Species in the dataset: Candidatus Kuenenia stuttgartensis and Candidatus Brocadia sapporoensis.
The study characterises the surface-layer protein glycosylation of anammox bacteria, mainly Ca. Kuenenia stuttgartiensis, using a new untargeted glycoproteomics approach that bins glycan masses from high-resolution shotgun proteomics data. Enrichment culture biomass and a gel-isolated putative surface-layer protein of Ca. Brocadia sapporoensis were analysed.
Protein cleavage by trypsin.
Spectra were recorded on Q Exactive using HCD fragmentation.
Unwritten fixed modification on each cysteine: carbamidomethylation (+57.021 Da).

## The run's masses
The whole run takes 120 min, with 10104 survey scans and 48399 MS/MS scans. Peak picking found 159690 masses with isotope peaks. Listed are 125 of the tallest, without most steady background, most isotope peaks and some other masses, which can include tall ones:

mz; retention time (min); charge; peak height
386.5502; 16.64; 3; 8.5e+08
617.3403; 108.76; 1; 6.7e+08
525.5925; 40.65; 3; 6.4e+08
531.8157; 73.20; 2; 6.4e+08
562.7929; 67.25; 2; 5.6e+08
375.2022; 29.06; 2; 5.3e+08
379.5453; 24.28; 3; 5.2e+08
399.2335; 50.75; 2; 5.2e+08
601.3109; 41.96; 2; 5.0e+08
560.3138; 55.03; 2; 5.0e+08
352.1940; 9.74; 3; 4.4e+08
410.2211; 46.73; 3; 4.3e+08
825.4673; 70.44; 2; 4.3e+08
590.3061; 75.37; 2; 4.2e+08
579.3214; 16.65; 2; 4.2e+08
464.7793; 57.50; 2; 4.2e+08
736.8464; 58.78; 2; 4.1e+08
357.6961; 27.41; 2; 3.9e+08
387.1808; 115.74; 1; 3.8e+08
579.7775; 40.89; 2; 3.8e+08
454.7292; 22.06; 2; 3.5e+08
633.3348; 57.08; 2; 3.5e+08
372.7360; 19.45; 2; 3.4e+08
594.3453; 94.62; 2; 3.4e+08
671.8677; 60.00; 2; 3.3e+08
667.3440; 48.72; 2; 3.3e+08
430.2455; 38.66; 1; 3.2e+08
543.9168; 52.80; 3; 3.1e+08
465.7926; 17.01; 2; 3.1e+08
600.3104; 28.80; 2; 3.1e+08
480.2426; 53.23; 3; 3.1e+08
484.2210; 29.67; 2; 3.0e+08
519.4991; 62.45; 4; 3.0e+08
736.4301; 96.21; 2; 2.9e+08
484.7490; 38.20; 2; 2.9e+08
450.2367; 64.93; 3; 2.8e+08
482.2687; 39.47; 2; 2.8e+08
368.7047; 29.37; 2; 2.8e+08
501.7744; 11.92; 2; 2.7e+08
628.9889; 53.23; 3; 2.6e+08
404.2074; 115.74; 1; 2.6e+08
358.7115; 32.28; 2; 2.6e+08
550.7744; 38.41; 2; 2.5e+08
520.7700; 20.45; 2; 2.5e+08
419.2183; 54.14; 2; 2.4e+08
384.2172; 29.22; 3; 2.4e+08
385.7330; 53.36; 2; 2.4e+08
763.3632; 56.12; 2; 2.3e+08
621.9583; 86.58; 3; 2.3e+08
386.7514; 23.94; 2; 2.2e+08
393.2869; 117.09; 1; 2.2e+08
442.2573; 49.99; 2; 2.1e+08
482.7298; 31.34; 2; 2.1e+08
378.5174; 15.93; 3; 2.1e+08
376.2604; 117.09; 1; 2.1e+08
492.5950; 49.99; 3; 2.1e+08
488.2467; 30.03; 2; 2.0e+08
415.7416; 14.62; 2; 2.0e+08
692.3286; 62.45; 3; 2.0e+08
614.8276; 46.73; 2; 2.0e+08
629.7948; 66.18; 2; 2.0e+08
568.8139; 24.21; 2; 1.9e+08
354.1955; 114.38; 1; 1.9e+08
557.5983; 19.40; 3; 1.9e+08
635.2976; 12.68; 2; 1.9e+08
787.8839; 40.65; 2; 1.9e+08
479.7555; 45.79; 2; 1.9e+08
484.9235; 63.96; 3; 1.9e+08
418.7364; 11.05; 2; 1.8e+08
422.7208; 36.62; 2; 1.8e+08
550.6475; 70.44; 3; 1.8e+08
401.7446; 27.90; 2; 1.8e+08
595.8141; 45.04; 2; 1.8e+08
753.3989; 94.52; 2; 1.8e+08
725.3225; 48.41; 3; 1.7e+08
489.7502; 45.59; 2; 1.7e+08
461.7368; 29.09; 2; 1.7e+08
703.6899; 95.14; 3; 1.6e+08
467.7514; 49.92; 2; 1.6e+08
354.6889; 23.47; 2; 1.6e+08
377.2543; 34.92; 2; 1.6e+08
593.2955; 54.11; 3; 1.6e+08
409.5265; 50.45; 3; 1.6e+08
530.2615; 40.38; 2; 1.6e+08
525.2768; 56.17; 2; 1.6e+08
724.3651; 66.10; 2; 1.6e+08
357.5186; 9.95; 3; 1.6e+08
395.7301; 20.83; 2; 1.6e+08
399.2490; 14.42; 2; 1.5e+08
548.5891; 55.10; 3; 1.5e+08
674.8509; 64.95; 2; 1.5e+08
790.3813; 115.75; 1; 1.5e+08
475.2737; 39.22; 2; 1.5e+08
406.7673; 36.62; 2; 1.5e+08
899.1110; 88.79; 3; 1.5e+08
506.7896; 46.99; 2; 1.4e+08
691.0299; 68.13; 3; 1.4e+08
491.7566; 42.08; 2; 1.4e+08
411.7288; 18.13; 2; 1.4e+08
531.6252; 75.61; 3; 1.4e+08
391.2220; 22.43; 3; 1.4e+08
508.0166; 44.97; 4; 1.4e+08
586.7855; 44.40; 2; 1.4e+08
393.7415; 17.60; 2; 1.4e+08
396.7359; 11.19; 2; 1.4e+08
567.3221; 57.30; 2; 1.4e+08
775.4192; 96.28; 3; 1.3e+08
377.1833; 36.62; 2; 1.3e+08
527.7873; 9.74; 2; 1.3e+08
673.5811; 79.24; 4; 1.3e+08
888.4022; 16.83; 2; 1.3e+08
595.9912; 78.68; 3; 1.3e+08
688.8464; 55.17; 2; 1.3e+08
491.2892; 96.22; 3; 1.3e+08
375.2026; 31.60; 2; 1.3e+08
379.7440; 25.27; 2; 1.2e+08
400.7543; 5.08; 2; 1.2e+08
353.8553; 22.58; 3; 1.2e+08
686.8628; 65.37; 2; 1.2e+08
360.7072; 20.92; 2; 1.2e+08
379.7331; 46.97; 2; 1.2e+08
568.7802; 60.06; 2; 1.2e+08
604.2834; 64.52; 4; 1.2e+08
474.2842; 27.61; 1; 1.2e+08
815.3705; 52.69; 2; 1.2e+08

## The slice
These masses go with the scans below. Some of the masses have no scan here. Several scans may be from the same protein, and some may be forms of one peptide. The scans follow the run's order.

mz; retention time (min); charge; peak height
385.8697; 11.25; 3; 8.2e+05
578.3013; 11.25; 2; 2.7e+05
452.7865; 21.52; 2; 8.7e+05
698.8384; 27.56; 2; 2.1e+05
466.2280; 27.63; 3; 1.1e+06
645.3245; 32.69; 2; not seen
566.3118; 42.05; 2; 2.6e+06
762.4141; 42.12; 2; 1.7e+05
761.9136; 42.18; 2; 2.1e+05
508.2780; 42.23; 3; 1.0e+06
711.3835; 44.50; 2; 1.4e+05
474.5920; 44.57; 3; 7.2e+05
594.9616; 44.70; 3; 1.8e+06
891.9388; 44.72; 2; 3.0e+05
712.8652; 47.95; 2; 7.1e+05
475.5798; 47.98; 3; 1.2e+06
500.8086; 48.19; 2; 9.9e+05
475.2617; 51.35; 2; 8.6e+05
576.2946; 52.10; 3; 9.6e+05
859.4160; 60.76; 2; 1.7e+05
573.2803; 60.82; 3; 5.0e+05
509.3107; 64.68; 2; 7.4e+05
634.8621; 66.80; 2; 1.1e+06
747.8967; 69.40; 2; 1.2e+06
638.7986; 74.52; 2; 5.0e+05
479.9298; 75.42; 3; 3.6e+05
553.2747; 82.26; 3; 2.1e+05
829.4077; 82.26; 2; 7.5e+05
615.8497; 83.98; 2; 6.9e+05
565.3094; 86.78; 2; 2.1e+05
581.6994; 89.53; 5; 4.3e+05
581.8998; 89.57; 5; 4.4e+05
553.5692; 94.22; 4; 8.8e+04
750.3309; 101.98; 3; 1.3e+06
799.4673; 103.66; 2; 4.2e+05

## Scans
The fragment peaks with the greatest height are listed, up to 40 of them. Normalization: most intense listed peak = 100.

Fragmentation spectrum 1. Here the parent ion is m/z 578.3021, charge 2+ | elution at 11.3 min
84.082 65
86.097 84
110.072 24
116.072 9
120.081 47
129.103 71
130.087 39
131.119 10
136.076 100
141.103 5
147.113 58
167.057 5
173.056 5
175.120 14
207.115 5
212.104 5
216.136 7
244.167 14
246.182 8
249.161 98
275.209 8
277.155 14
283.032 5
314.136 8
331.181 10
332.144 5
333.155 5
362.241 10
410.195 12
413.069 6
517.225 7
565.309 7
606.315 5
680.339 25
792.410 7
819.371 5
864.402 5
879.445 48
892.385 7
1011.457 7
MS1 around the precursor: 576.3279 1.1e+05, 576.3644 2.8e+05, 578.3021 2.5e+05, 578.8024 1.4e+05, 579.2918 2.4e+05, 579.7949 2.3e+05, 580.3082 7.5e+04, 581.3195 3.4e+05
Fragment annotation:
ion	m/z
y1 +K	147.113
y2 +K	275.209
y3 +S	362.241
y5 +ED	606.315
y7 +SV	792.410
y8 +S	879.445
b2 +YI	277.155
y1-H2O	129.103
y1-NH3	130.087
a2	249.161
int. SK	216.136
imm(K-NH3)	84.082
imm(L/I)	86.097
imm(Y)	136.076
Best hit: YISSVEDSKK (99%)

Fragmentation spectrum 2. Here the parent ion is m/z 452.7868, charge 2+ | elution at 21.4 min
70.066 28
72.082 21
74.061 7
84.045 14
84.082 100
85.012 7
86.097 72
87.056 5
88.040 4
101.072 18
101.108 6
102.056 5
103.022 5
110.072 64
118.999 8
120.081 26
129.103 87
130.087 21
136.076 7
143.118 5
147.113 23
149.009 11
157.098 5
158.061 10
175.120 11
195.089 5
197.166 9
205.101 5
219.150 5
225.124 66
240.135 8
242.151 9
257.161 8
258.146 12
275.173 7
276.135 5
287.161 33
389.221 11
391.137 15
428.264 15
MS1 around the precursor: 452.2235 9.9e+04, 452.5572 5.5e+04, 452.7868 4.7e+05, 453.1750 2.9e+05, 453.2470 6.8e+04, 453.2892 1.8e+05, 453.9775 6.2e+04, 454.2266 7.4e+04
Fragment annotation: no assignments
Best hit: not identified

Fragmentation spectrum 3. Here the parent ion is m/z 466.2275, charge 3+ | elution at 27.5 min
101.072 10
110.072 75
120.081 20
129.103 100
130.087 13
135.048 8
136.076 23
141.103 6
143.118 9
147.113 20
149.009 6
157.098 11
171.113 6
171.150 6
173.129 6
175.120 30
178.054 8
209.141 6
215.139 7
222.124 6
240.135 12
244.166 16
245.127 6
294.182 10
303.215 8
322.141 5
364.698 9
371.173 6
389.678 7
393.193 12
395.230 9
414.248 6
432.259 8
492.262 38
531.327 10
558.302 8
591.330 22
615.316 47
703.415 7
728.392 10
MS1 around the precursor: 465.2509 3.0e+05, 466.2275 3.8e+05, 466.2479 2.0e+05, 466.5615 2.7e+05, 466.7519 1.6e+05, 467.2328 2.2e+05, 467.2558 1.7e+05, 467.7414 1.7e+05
Fragment annotation:
ion	m/z
y1 +R	175.120
y3 +MS	393.193
y4 +V	492.262
y5 +V	591.330
y6 +H	728.392
y6++	364.698
b2 +[Gln->pyro-Glu]-QK	240.135
y2-NH3	245.127
b2-H2O	222.124
imm(Q)	101.072
imm(H)	110.072
Best hit: [Gln->pyro-Glu]-QKDDAQHVVMSR (99%)

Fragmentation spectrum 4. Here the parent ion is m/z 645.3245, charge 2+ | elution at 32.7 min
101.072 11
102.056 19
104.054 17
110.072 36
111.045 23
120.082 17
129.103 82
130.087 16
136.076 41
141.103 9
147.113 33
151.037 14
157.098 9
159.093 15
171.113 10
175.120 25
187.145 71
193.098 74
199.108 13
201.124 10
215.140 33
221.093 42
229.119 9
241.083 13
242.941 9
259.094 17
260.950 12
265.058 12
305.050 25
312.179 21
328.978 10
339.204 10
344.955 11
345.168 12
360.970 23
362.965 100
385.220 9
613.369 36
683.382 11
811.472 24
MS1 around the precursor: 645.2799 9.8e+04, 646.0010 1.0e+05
Fragment annotation:
ion	m/z
y1 +K	147.113
y5	613.369
y7 +PT	811.472
b2 +GY	221.093
y1-H2O	129.103
y1-NH3	130.087
y3-H2O	385.220
a2	193.098
int. PIQ	339.204
imm(Q)	101.072
imm(E)	102.056
imm(Y)	136.076
Best hit: GYEEPTPIQQK (90%)

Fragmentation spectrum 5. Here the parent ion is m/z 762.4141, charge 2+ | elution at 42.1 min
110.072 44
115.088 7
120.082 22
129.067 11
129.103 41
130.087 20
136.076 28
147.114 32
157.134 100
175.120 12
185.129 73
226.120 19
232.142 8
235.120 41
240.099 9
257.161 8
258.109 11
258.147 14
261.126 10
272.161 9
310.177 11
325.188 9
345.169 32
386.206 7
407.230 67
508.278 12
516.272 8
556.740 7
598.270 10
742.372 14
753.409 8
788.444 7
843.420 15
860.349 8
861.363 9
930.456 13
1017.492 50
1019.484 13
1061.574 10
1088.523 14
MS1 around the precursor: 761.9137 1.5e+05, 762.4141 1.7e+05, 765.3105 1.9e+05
Fragment annotation:
ion	m/z
y1 +K	147.114
y10	1061.574
b2 +HP	235.120
b8	788.444
y1-H2O	129.103
y1-NH3	130.087
y2-H2O	257.161
y2-NH3	258.147
y3-NH3	386.206
b3-H2O	345.169
b10-H2O++	516.272
parent-NH3++	753.409
int. PQV	325.188
imm(H)	110.072
imm(F)	120.082
Best hit: HPQVGLVGFNAQQK as its M+1 isotope (85%)

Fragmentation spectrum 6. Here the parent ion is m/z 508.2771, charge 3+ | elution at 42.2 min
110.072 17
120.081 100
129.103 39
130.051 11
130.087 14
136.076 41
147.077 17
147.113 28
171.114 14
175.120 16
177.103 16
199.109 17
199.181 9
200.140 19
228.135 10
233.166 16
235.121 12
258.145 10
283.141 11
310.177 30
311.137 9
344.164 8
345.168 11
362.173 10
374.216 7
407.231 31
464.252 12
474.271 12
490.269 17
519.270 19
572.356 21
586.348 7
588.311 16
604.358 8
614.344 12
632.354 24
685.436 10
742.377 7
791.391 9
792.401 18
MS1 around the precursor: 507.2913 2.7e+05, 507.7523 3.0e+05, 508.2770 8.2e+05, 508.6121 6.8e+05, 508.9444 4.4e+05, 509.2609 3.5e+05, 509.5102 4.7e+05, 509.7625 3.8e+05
Fragment annotation:
ion	m/z
y1 +K	147.113
y4 +AQQ	474.271
y5 +N	588.311
y7 +GF	792.401
b2 +HP	235.121
b5 +QVG	519.270
b6 +L	632.354
y1-H2O	129.103
y1-NH3	130.087
y2-NH3	258.145
b3-H2O	345.168
b6-H2O	614.344
a6	604.358
int. GL	171.114
int. QV-CO	200.140
int. QV	228.135
imm(H)	110.072
imm(F)	120.081
Best hit: HPQVGLVGFNAQQK (99%)

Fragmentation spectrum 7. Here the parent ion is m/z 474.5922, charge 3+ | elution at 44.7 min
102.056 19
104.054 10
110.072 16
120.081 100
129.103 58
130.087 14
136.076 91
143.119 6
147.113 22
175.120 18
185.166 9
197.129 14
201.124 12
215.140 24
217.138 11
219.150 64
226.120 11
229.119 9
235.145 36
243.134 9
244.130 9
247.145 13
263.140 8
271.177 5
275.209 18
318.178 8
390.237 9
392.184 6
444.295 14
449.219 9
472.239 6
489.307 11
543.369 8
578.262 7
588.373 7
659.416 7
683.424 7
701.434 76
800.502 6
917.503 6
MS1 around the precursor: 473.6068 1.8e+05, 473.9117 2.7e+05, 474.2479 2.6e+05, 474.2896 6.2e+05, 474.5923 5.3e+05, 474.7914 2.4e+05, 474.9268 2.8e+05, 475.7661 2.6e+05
Fragment annotation:
ion	m/z
y1 +K	147.113
y2 +K	275.209
y3 +D	390.237
y4 +V	489.307
y5 +V	588.373
y6 +A	659.416
y8 +EE	917.503
b2 +YV	263.140
b3 +E	392.184
y1-H2O	129.103
y1-NH3	130.087
a2	235.145
imm(E)	102.056
imm(Y)	136.076
Best hit: YVEIEEAVVDKK (99%)
Likely co-fragmented peptide: KIDDVSALEMGNK, charge 3, m/z 473.91; its peaks: y3 318.178, y4 449.219, b4 472.239, y5 578.262

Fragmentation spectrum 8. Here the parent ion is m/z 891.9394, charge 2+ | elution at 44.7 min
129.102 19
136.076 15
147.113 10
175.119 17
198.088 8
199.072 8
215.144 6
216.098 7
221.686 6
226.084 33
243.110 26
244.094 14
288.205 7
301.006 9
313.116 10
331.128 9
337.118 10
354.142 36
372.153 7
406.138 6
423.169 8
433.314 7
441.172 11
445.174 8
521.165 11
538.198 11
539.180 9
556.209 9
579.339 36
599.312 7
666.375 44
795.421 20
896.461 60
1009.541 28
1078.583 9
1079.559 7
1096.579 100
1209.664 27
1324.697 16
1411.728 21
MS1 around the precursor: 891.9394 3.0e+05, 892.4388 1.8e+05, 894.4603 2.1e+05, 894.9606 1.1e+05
Fragment annotation:
ion	m/z
y1 +R	175.119
y2 +L	288.205
y5 +PGH	579.339
y6 +S	666.375
y7 +E	795.421
y8 +T	896.461
y9 +L	1009.541
y10 +S	1096.579
y11 +I	1209.664
y12 +D	1324.697
y13 +S	1411.728
b2 +EN	244.094
b3 +Q	372.153
y10-H2O	1078.583
y10-NH3	1079.559
b2-H2O	226.084
b3-H2O	354.142
b4-H2O	441.172
b5-H2O	556.209
a2	216.098
int. NQ	243.110
int. QSD-H2O	313.116
int. QSD	331.128
int. NQSD	445.174
Best hit: ENQSDISLTESPGHLR (99%)

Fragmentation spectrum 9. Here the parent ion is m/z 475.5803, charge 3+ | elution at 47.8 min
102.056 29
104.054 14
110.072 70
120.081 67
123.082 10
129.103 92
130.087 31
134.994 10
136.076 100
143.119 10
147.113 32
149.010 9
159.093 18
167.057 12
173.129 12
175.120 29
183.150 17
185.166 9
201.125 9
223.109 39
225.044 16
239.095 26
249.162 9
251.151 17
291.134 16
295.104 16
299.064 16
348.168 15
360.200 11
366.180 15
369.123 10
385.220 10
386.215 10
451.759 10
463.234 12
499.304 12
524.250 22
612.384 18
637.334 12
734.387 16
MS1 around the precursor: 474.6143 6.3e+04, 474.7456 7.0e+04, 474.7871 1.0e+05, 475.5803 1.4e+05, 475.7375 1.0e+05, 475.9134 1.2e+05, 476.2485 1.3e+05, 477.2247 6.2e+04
Fragment annotation:
ion	m/z
y1 +R	175.120
y4 +YGE	524.250
y5 +L	637.334
y6 +P	734.387
b2 +HL	251.151
b3 +D	366.180
b4 +P	463.234
b3-H2O	348.168
imm(E)	102.056
imm(H)	110.072
imm(Y)	136.076
Best hit: HLDPVEPLYGER (99%)

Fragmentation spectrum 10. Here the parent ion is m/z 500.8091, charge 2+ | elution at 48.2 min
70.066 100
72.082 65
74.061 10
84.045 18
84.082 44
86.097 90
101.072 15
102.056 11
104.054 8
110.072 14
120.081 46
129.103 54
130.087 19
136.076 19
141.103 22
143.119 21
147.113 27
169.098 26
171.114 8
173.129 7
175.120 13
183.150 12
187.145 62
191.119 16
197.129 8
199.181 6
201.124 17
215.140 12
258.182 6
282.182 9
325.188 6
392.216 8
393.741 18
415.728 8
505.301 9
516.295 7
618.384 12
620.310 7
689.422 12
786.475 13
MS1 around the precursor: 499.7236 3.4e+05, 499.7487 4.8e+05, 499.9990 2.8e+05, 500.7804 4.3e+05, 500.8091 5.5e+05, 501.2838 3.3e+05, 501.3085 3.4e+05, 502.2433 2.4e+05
Fragment annotation:
ion	m/z
y1 +K	147.113
y4 +SGT	392.216
y5 +L	505.301
y6 +I	618.384
y7 +A	689.422
y8 +P	786.475
y8++	393.741
b2 +TI	215.140
y1-H2O	129.103
y1-NH3	130.087
b2-H2O	197.129
a1	74.061
a2	187.145
int. PA-CO	141.103
int. PA	169.098
int. LS-CO	173.129
int. LS	201.124
int. IPA	282.182
imm(P)	70.066
imm(K-NH3)	84.082
imm(L/I)	86.097
Best hit: TIPAILSGTK (99%)

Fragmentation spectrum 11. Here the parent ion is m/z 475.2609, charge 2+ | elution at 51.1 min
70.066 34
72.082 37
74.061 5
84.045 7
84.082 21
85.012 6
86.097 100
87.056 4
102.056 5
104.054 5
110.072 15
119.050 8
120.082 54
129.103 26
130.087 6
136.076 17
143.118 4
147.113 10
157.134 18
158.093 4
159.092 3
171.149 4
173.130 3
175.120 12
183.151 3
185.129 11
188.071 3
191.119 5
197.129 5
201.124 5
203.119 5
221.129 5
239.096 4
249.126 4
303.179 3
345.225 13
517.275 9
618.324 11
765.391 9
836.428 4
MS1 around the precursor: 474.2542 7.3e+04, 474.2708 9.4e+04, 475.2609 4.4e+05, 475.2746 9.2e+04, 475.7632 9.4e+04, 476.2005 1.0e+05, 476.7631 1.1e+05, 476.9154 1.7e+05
Fragment annotation:
ion	m/z
y1 +R	175.120
y3 +LG	345.225
y5 +GD	517.275
y6 +T	618.324
y7 +F	765.391
y8 +A	836.428
b2 +LA	185.129
y1-NH3	158.093
a2	157.134
int. FT-CO	221.129
int. FT	249.126
imm(T)	74.061
imm(L/I)	86.097
imm(F)	120.082
Best hit: LAFTGDLGR (99%)

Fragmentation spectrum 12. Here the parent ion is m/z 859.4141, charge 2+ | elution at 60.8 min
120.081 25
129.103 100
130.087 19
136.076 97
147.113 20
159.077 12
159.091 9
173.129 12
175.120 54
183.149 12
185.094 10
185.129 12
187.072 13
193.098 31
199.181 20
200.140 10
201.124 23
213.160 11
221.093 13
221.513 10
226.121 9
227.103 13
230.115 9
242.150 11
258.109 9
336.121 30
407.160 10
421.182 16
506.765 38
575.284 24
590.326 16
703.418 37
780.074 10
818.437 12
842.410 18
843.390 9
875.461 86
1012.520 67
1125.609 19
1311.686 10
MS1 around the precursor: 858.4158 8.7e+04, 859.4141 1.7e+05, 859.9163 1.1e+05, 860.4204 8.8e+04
Fragment annotation:
ion	m/z
y1 +R	175.120
y5	590.326
y6 +I	703.418
y7 +D	818.437
y8 +G	875.461
y9 +H	1012.520
y9++	506.765
y10 +L	1125.609
y12 +DA	1311.686
b2 +GY	221.093
b3 +D	336.121
b4 +A	407.160
a2	193.098
int. DA-CO	159.077
int. IS-CO	173.129
int. AL	185.129
int. DA	187.072
int. IS	201.124
int. ADA	258.109
imm(Y)	136.076
Best hit: GYDADALHGDISQSLR (99%)

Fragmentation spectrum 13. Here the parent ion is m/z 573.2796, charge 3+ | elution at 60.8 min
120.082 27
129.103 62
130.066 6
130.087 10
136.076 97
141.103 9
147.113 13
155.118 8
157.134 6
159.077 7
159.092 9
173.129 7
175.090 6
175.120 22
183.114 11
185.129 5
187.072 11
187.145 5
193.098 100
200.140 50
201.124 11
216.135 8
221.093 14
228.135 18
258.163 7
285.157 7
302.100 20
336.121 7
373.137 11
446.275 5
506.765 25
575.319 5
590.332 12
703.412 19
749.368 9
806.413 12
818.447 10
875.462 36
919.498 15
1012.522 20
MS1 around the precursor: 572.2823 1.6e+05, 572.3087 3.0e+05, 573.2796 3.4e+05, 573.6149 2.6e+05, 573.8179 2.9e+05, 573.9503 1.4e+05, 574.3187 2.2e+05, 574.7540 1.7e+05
Same neutral mass as scan 12, in a different charge state and at about the same time. Shared peaks include scan 12's b3, y1, y5, y6, y7, y8, y9 and y9++.
Fragment annotation:
ion	m/z
y1 +R	175.120
y5	590.332
y6 +I	703.412
y7 +D	818.447
y8 +G	875.462
y9 +H	1012.522
y9++	506.765
y14++	749.368
b2 +GY	221.093
b3 +D	336.121
a2	193.098
int. AL-CO	157.134
int. DA-CO	159.077
int. IS-CO	173.129
int. IS-H2O	183.114
int. AL	185.129
int. DA	187.072
int. IS	201.124
int. DAD	302.100
int. DADA	373.137
imm(Y)	136.076
Best hit: GYDADALHGDISQSLR (99%)

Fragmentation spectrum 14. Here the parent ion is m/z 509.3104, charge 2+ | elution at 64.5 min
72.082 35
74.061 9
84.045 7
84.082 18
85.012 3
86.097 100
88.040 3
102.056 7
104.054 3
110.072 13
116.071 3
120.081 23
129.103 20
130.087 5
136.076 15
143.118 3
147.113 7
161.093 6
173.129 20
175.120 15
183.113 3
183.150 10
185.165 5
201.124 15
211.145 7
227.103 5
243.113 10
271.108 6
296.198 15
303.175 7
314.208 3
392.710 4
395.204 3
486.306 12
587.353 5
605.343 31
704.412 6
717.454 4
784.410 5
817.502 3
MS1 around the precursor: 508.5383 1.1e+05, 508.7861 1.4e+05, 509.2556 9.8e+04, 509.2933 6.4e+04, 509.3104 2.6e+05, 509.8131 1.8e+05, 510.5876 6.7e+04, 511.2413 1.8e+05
Fragment annotation:
ion	m/z
y1 +R	175.120
y3 +YG	395.204
y5 +PI	605.343
y5++	303.175
y6 +V	704.412
y7 +I	817.502
b2 +LS	201.124
b3 +I	314.208
b2-H2O	183.113
b3-H2O	296.198
a2	173.129
int. PI-CO	183.150
int. PI	211.145
imm(V)	72.082
imm(L/I)	86.097
imm(Y)	136.076
Best hit: LSIVPIYGR (99%)

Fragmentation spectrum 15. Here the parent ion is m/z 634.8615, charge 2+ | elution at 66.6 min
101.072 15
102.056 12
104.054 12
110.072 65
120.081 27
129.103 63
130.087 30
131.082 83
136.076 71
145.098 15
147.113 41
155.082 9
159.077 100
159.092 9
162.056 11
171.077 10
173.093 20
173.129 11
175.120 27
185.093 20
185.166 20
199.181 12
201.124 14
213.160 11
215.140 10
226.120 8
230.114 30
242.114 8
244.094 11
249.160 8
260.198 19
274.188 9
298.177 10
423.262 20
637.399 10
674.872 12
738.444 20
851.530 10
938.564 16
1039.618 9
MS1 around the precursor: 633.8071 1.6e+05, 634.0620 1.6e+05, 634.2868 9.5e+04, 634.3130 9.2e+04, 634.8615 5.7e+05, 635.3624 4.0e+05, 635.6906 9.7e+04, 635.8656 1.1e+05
Fragment annotation:
ion	m/z
y1 +K	147.113
y2 +L	260.198
y3 +Y	423.262
y5 +TL	637.399
y6 +T	738.444
y7 +L	851.530
y8 +S	938.564
y9 +T	1039.618
b2 +SA	159.077
b3 +A	230.114
y1-H2O	129.103
y1-NH3	130.087
a2	131.082
int. AT-CO	145.098
int. AT-H2O	155.082
int. AT	173.093
int. SL-CO	173.129
int. SL	201.124
int. LT	215.140
imm(Y)	136.076
Best hit: SAATSLTTLYLK (99%)

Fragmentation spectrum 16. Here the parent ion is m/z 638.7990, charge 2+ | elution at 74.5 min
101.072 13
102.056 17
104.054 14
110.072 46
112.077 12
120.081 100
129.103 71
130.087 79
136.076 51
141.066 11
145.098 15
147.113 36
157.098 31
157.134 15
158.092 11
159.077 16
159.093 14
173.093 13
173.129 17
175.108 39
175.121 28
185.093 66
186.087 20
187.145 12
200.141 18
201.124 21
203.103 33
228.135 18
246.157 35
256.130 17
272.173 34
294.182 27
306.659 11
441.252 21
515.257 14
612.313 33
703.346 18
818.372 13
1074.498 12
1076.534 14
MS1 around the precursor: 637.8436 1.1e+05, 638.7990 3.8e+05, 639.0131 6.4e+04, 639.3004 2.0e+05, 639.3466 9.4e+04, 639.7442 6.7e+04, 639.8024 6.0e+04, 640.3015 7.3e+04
Fragment annotation:
ion	m/z
y1 +K	147.113
y2 +F	294.182
y3 +F	441.252
y5 +FD	703.346
y6 +D	818.372
y9 +ANA	1074.498
b2 +TT	203.103
y1-H2O	129.103
y1-NH3	130.087
b2-H2O	185.093
b3-H2O	256.130
a2	175.108
int. TA-CO	145.098
int. AN-CO	158.092
int. TA	173.093
int. AN	186.087
imm(F)	120.081
Best hit: TTANADFDFFK (99%)

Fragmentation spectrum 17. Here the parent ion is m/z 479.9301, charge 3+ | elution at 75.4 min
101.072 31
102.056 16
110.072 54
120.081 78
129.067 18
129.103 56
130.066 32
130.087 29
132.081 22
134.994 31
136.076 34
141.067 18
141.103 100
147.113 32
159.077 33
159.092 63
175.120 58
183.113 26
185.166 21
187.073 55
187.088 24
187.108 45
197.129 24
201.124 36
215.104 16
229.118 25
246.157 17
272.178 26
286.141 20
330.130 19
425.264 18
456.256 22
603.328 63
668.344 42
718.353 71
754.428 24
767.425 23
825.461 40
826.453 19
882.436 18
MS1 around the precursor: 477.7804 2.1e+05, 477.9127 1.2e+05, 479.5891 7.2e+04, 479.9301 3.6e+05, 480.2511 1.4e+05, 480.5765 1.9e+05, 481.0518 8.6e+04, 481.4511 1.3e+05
Fragment annotation:
ion	m/z
y1 +R	175.120
y6	754.428
y7 +A	825.461
b2 +ID	229.118
a2	201.124
imm(E)	102.056
imm(H)	110.072
Best hit: IDVDAVASHLIER (90%)

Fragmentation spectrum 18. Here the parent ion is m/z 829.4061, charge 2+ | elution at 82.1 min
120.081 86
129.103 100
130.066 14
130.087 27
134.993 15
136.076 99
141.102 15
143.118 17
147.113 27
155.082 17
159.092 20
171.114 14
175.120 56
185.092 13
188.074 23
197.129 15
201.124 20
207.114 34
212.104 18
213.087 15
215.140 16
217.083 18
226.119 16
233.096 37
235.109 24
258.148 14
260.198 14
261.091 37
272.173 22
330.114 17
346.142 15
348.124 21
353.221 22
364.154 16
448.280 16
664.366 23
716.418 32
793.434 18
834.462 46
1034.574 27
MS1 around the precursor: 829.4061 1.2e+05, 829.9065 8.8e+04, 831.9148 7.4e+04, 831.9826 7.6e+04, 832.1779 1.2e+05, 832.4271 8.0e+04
Fragment annotation:
ion	m/z
y1 +K	147.113
y2 +L	260.198
y4 +ST	448.280
y8	834.462
y10 +SL	1034.574
b2 +ME	261.091
b3 +S	348.124
y1-H2O	129.103
y1-NH3	130.087
b3-H2O	330.114
a2	233.096
int. ESF-H2O	346.142
int. ESF	364.154
imm(F)	120.081
Best hit: MESFESLGLSESTLK (99%)

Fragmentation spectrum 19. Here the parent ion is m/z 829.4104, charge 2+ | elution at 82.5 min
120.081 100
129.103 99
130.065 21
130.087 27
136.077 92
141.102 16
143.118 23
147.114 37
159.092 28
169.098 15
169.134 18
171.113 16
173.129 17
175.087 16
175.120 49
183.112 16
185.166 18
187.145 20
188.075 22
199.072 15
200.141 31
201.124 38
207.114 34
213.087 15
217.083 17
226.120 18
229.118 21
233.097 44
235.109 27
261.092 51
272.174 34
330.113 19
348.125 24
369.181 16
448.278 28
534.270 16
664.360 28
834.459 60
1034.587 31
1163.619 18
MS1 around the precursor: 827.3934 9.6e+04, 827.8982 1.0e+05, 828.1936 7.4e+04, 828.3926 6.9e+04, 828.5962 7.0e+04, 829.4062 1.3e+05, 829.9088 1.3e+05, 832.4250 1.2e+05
The same precursor as scan 18 and at about the same time. Recurring here: scan 18's b2, b3, y1, y4, y8 and y10.
Fragment annotation:
ion	m/z
y1 +K	147.114
y4 +STL	448.278
y6 +SE	664.360
y8 +GL	834.459
y10 +SL	1034.587
y11 +E	1163.619
b2 +ME	261.092
b3 +S	348.125
y1-H2O	129.103
y1-NH3	130.087
b3-H2O	330.113
a2	233.097
imm(F)	120.081
Best hit: MESFESLGLSESTLK (99%)

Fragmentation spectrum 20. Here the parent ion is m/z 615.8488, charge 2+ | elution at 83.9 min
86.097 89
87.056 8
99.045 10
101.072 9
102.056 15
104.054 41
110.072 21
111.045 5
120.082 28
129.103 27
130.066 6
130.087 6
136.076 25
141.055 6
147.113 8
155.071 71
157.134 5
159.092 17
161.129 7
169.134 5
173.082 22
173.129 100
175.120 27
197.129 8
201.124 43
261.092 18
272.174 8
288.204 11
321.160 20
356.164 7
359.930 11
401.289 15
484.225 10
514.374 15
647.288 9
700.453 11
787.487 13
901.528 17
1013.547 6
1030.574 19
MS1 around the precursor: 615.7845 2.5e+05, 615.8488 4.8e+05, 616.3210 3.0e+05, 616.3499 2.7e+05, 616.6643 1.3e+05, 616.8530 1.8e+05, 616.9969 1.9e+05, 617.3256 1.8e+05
Fragment annotation:
ion	m/z
y1 +R	175.120
y2 +L	288.204
y3 +I	401.289
y4 +I	514.374
y5 +W	700.453
y6 +S	787.487
y7 +N	901.528
y8 +E	1030.574
b2 +SL	201.124
y8-NH3	1013.547
a2	173.129
imm(L/I)	86.097
imm(N)	87.056
imm(E)	102.056
imm(W)	159.092
Best hit: SLENSWIILR (99%)

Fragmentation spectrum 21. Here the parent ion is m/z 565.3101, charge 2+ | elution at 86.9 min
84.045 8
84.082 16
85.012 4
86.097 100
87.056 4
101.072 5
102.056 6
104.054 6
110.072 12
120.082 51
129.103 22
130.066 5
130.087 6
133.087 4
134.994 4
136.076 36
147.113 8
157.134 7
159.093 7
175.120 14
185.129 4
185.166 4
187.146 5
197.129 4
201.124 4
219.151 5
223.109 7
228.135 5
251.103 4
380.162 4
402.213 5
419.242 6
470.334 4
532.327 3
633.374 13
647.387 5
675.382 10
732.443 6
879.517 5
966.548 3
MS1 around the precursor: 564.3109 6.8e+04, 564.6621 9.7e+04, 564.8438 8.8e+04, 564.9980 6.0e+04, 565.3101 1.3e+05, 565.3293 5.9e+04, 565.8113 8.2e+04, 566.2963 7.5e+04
Fragment annotation:
ion	m/z
y1 +R	175.120
y3 +PF	419.242
y4 +L	532.327
y5 +T	633.374
y6 +V	732.443
y7 +F	879.517
y8 +S	966.548
b2 +YS	251.103
y3-NH3	402.213
b3-H2O	380.162
a2	223.109
int. VT	201.124
imm(L/I)	86.097
imm(F)	120.082
imm(Y)	136.076
Best hit: YSFVTLPFR (99%)

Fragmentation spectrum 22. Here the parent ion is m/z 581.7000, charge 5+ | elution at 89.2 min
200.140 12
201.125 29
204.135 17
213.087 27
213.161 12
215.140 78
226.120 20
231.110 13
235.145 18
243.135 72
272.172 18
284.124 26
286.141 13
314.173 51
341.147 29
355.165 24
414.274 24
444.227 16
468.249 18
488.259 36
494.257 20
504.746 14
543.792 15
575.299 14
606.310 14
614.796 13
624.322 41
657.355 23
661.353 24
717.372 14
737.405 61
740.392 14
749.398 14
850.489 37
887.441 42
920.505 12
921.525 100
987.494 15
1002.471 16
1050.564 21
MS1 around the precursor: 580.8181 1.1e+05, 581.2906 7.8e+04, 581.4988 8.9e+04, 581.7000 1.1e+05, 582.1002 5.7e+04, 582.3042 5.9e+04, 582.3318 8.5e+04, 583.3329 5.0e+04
Fragment annotation:
ion	m/z
y5	661.353
y7 +PE	887.441
y7++	444.227
y8 +D	1002.471
b3 +GLD	286.141
b9	987.494
b9++	494.257
b10++ +V	543.792
b12++ +IN	657.355
Best hit: GLDIHNLSHVINYSLPQDPESYVHR as its M+1 isotope (85%)

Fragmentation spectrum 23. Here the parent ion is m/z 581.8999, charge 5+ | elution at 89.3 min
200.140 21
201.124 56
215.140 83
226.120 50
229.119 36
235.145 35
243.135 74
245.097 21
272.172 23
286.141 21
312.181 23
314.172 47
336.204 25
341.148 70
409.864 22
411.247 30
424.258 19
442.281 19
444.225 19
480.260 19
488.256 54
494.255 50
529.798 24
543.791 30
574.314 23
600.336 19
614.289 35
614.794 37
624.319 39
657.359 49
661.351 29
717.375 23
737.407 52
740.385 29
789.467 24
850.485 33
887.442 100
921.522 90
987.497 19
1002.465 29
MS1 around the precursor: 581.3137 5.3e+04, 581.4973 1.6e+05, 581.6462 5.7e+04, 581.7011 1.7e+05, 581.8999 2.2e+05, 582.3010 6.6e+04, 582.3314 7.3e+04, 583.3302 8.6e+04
Fragment annotation:
ion	m/z
y2 +HR	312.181
y3 +V	411.247
y4 +Y	574.314
y5 +S	661.351
y7 +PE	887.442
y7++	444.225
y8 +D	1002.465
y10++ +PQ	614.289
y10+++	409.864
b3 +GLD	286.141
b9	987.497
b9++	494.255
b10++ +V	543.791
b11++ +I	600.336
b12++ +N	657.359
int. PQD	341.148
y10++ isotope	614.794
Best hit: GLDIHNLSHVINYSLPQDPESYVHR as its M+2 isotope (98%)

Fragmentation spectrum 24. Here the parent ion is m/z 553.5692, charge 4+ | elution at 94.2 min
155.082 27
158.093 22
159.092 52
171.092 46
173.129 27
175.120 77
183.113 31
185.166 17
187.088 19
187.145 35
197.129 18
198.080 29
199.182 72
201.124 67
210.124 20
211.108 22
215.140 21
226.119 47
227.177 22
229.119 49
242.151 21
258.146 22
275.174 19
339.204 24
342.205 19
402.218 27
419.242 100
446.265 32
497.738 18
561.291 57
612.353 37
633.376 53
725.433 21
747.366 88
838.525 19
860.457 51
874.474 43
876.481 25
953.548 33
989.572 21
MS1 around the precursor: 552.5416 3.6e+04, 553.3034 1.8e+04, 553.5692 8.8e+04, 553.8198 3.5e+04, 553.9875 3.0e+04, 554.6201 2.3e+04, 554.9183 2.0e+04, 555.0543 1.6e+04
Fragment annotation:
ion	m/z
y1 +R	175.120
y3 +PF	419.242
y3++	210.124
y5 +TL	633.376
b5	612.353
b6 +I	725.433
b7 +L	838.525
b8 +D	953.548
y1-NH3	158.093
y3-NH3	402.218
int. ILD	342.205
Best hit: IRDVQILDKYSFVTLPFR as its M+1 isotope (90%)

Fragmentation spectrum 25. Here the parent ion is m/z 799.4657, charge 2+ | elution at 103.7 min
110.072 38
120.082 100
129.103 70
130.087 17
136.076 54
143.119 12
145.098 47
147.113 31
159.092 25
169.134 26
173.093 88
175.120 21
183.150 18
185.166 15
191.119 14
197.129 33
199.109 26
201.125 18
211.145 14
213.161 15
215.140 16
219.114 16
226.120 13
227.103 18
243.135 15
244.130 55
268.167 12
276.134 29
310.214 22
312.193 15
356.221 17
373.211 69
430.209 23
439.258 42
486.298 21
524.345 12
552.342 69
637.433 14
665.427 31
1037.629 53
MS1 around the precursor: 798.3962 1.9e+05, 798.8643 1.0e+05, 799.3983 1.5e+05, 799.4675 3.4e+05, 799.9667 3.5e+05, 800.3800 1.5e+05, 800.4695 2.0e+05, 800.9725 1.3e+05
Fragment annotation:
ion	m/z
y1 +K	147.113
y3 +PE	373.211
y4 +L	486.298
y9	1037.629
b2 +TA	173.093
b3 +A	244.130
y1-H2O	129.103
y1-NH3	130.087
b3-H2O	226.120
b5-H2O	430.209
a2	145.098
int. PV-CO	169.134
int. LP-CO	183.150
int. VL-CO	185.166
int. AF-CO	191.119
int. PV	197.129
int. PE-CO	199.109
int. LP	211.145
int. VL	213.161
int. LE-CO	215.140
int. AF	219.114
int. PE	227.103
int. LE	243.135
int. GLP	268.167
int. AFG	276.134
int. LPV	310.214
int. LEL	356.221
int. PVLE	439.258
int. PVLEL	552.342
int. PVLELL	665.427
imm(F)	120.082
Best hit: TAAFGLPVLELLPEK (90%)

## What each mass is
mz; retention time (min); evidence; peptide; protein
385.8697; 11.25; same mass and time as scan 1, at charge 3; YISSVEDSKK; Metallo-beta-lactamase family protein, RNA-specific (Q1PVS7)
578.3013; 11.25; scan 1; YISSVEDSKK; Metallo-beta-lactamase family protein, RNA-specific (Q1PVS7)
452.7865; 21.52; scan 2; unlabelled; -
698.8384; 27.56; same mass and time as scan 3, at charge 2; [Gln->pyro-Glu]-QKDDAQHVVMSR; amtB/amt1
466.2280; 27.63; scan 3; [Gln->pyro-Glu]-QKDDAQHVVMSR; amtB/amt1
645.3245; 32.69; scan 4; GYEEPTPIQQK; DeaD
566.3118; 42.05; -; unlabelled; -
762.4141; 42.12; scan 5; HPQVGLVGFNAQQK as its M+1 isotope; amtB/amt1
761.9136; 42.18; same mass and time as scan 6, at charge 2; HPQVGLVGFNAQQK; amtB/amt1
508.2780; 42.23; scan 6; HPQVGLVGFNAQQK; amtB/amt1
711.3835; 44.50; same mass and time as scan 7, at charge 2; YVEIEEAVVDKK; DeaD
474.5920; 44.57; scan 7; YVEIEEAVVDKK; DeaD
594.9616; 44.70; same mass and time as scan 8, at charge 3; ENQSDISLTESPGHLR; amtB/amt1
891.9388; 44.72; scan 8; ENQSDISLTESPGHLR; amtB/amt1
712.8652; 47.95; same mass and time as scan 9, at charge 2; HLDPVEPLYGER; Metallo-beta-lactamase family protein, RNA-specific (Q1PVS7)
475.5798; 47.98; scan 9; HLDPVEPLYGER; Metallo-beta-lactamase family protein, RNA-specific (Q1PVS7)
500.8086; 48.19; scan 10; TIPAILSGTK; DeaD
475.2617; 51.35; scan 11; LAFTGDLGR; Metallo-beta-lactamase family protein, RNA-specific (Q1PVS7)
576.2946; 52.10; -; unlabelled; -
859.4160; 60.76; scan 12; GYDADALHGDISQSLR; DeaD
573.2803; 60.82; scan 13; GYDADALHGDISQSLR; DeaD
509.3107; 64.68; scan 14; LSIVPIYGR; DeaD
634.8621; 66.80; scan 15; SAATSLTTLYLK; amtB/amt1
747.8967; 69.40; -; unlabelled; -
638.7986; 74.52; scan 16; TTANADFDFFK; amtB/amt1
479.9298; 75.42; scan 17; IDVDAVASHLIER; DeaD
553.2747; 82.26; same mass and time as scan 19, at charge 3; MESFESLGLSESTLK; DeaD
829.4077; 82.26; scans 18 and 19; MESFESLGLSESTLK; DeaD
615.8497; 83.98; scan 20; SLENSWIILR; amtB/amt1
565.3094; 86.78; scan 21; YSFVTLPFR; DeaD
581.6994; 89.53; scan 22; GLDIHNLSHVINYSLPQDPESYVHR as its M+1 isotope; DeaD
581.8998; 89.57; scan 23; GLDIHNLSHVINYSLPQDPESYVHR as its M+2 isotope; DeaD
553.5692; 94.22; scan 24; IRDVQILDKYSFVTLPFR as its M+1 isotope; DeaD
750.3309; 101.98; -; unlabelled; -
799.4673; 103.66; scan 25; TAAFGLPVLELLPEK; DeaD

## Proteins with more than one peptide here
- Scans 1, 9 and 11: 3 peptides of Metallo-beta-lactamase family protein, RNA-specific (KsCSTR_48160, Q1PVS7, Kuenenia stuttgartiensis). These scans cover residues 121-132, 185-193 and 320-329 of its 468 residues.
- Scans 3, 5, 6, 8, 15, 16 and 20: 6 peptides of Ammonium transport protein amtB (amtB/amt1, Q1PV65, Kuenenia stuttgartiensis). These scans cover residues 40-65, 127-138, 148-159 and 191-215 of its 585 residues.
- Scans 4, 7, 10, 12, 13, 14, 17, 18, 19, 21, 22, 23, 24 and 25: 11 peptides of DEAD-box ATP-dependent RNA helicase RhpA (DeaD, Q1Q7A6, Kuenenia stuttgartiensis). These scans cover residues 1-15, 21-41, 54-68, 100-108, 252-280, 304-328, 433-444 and 479-496 of its 524 residues.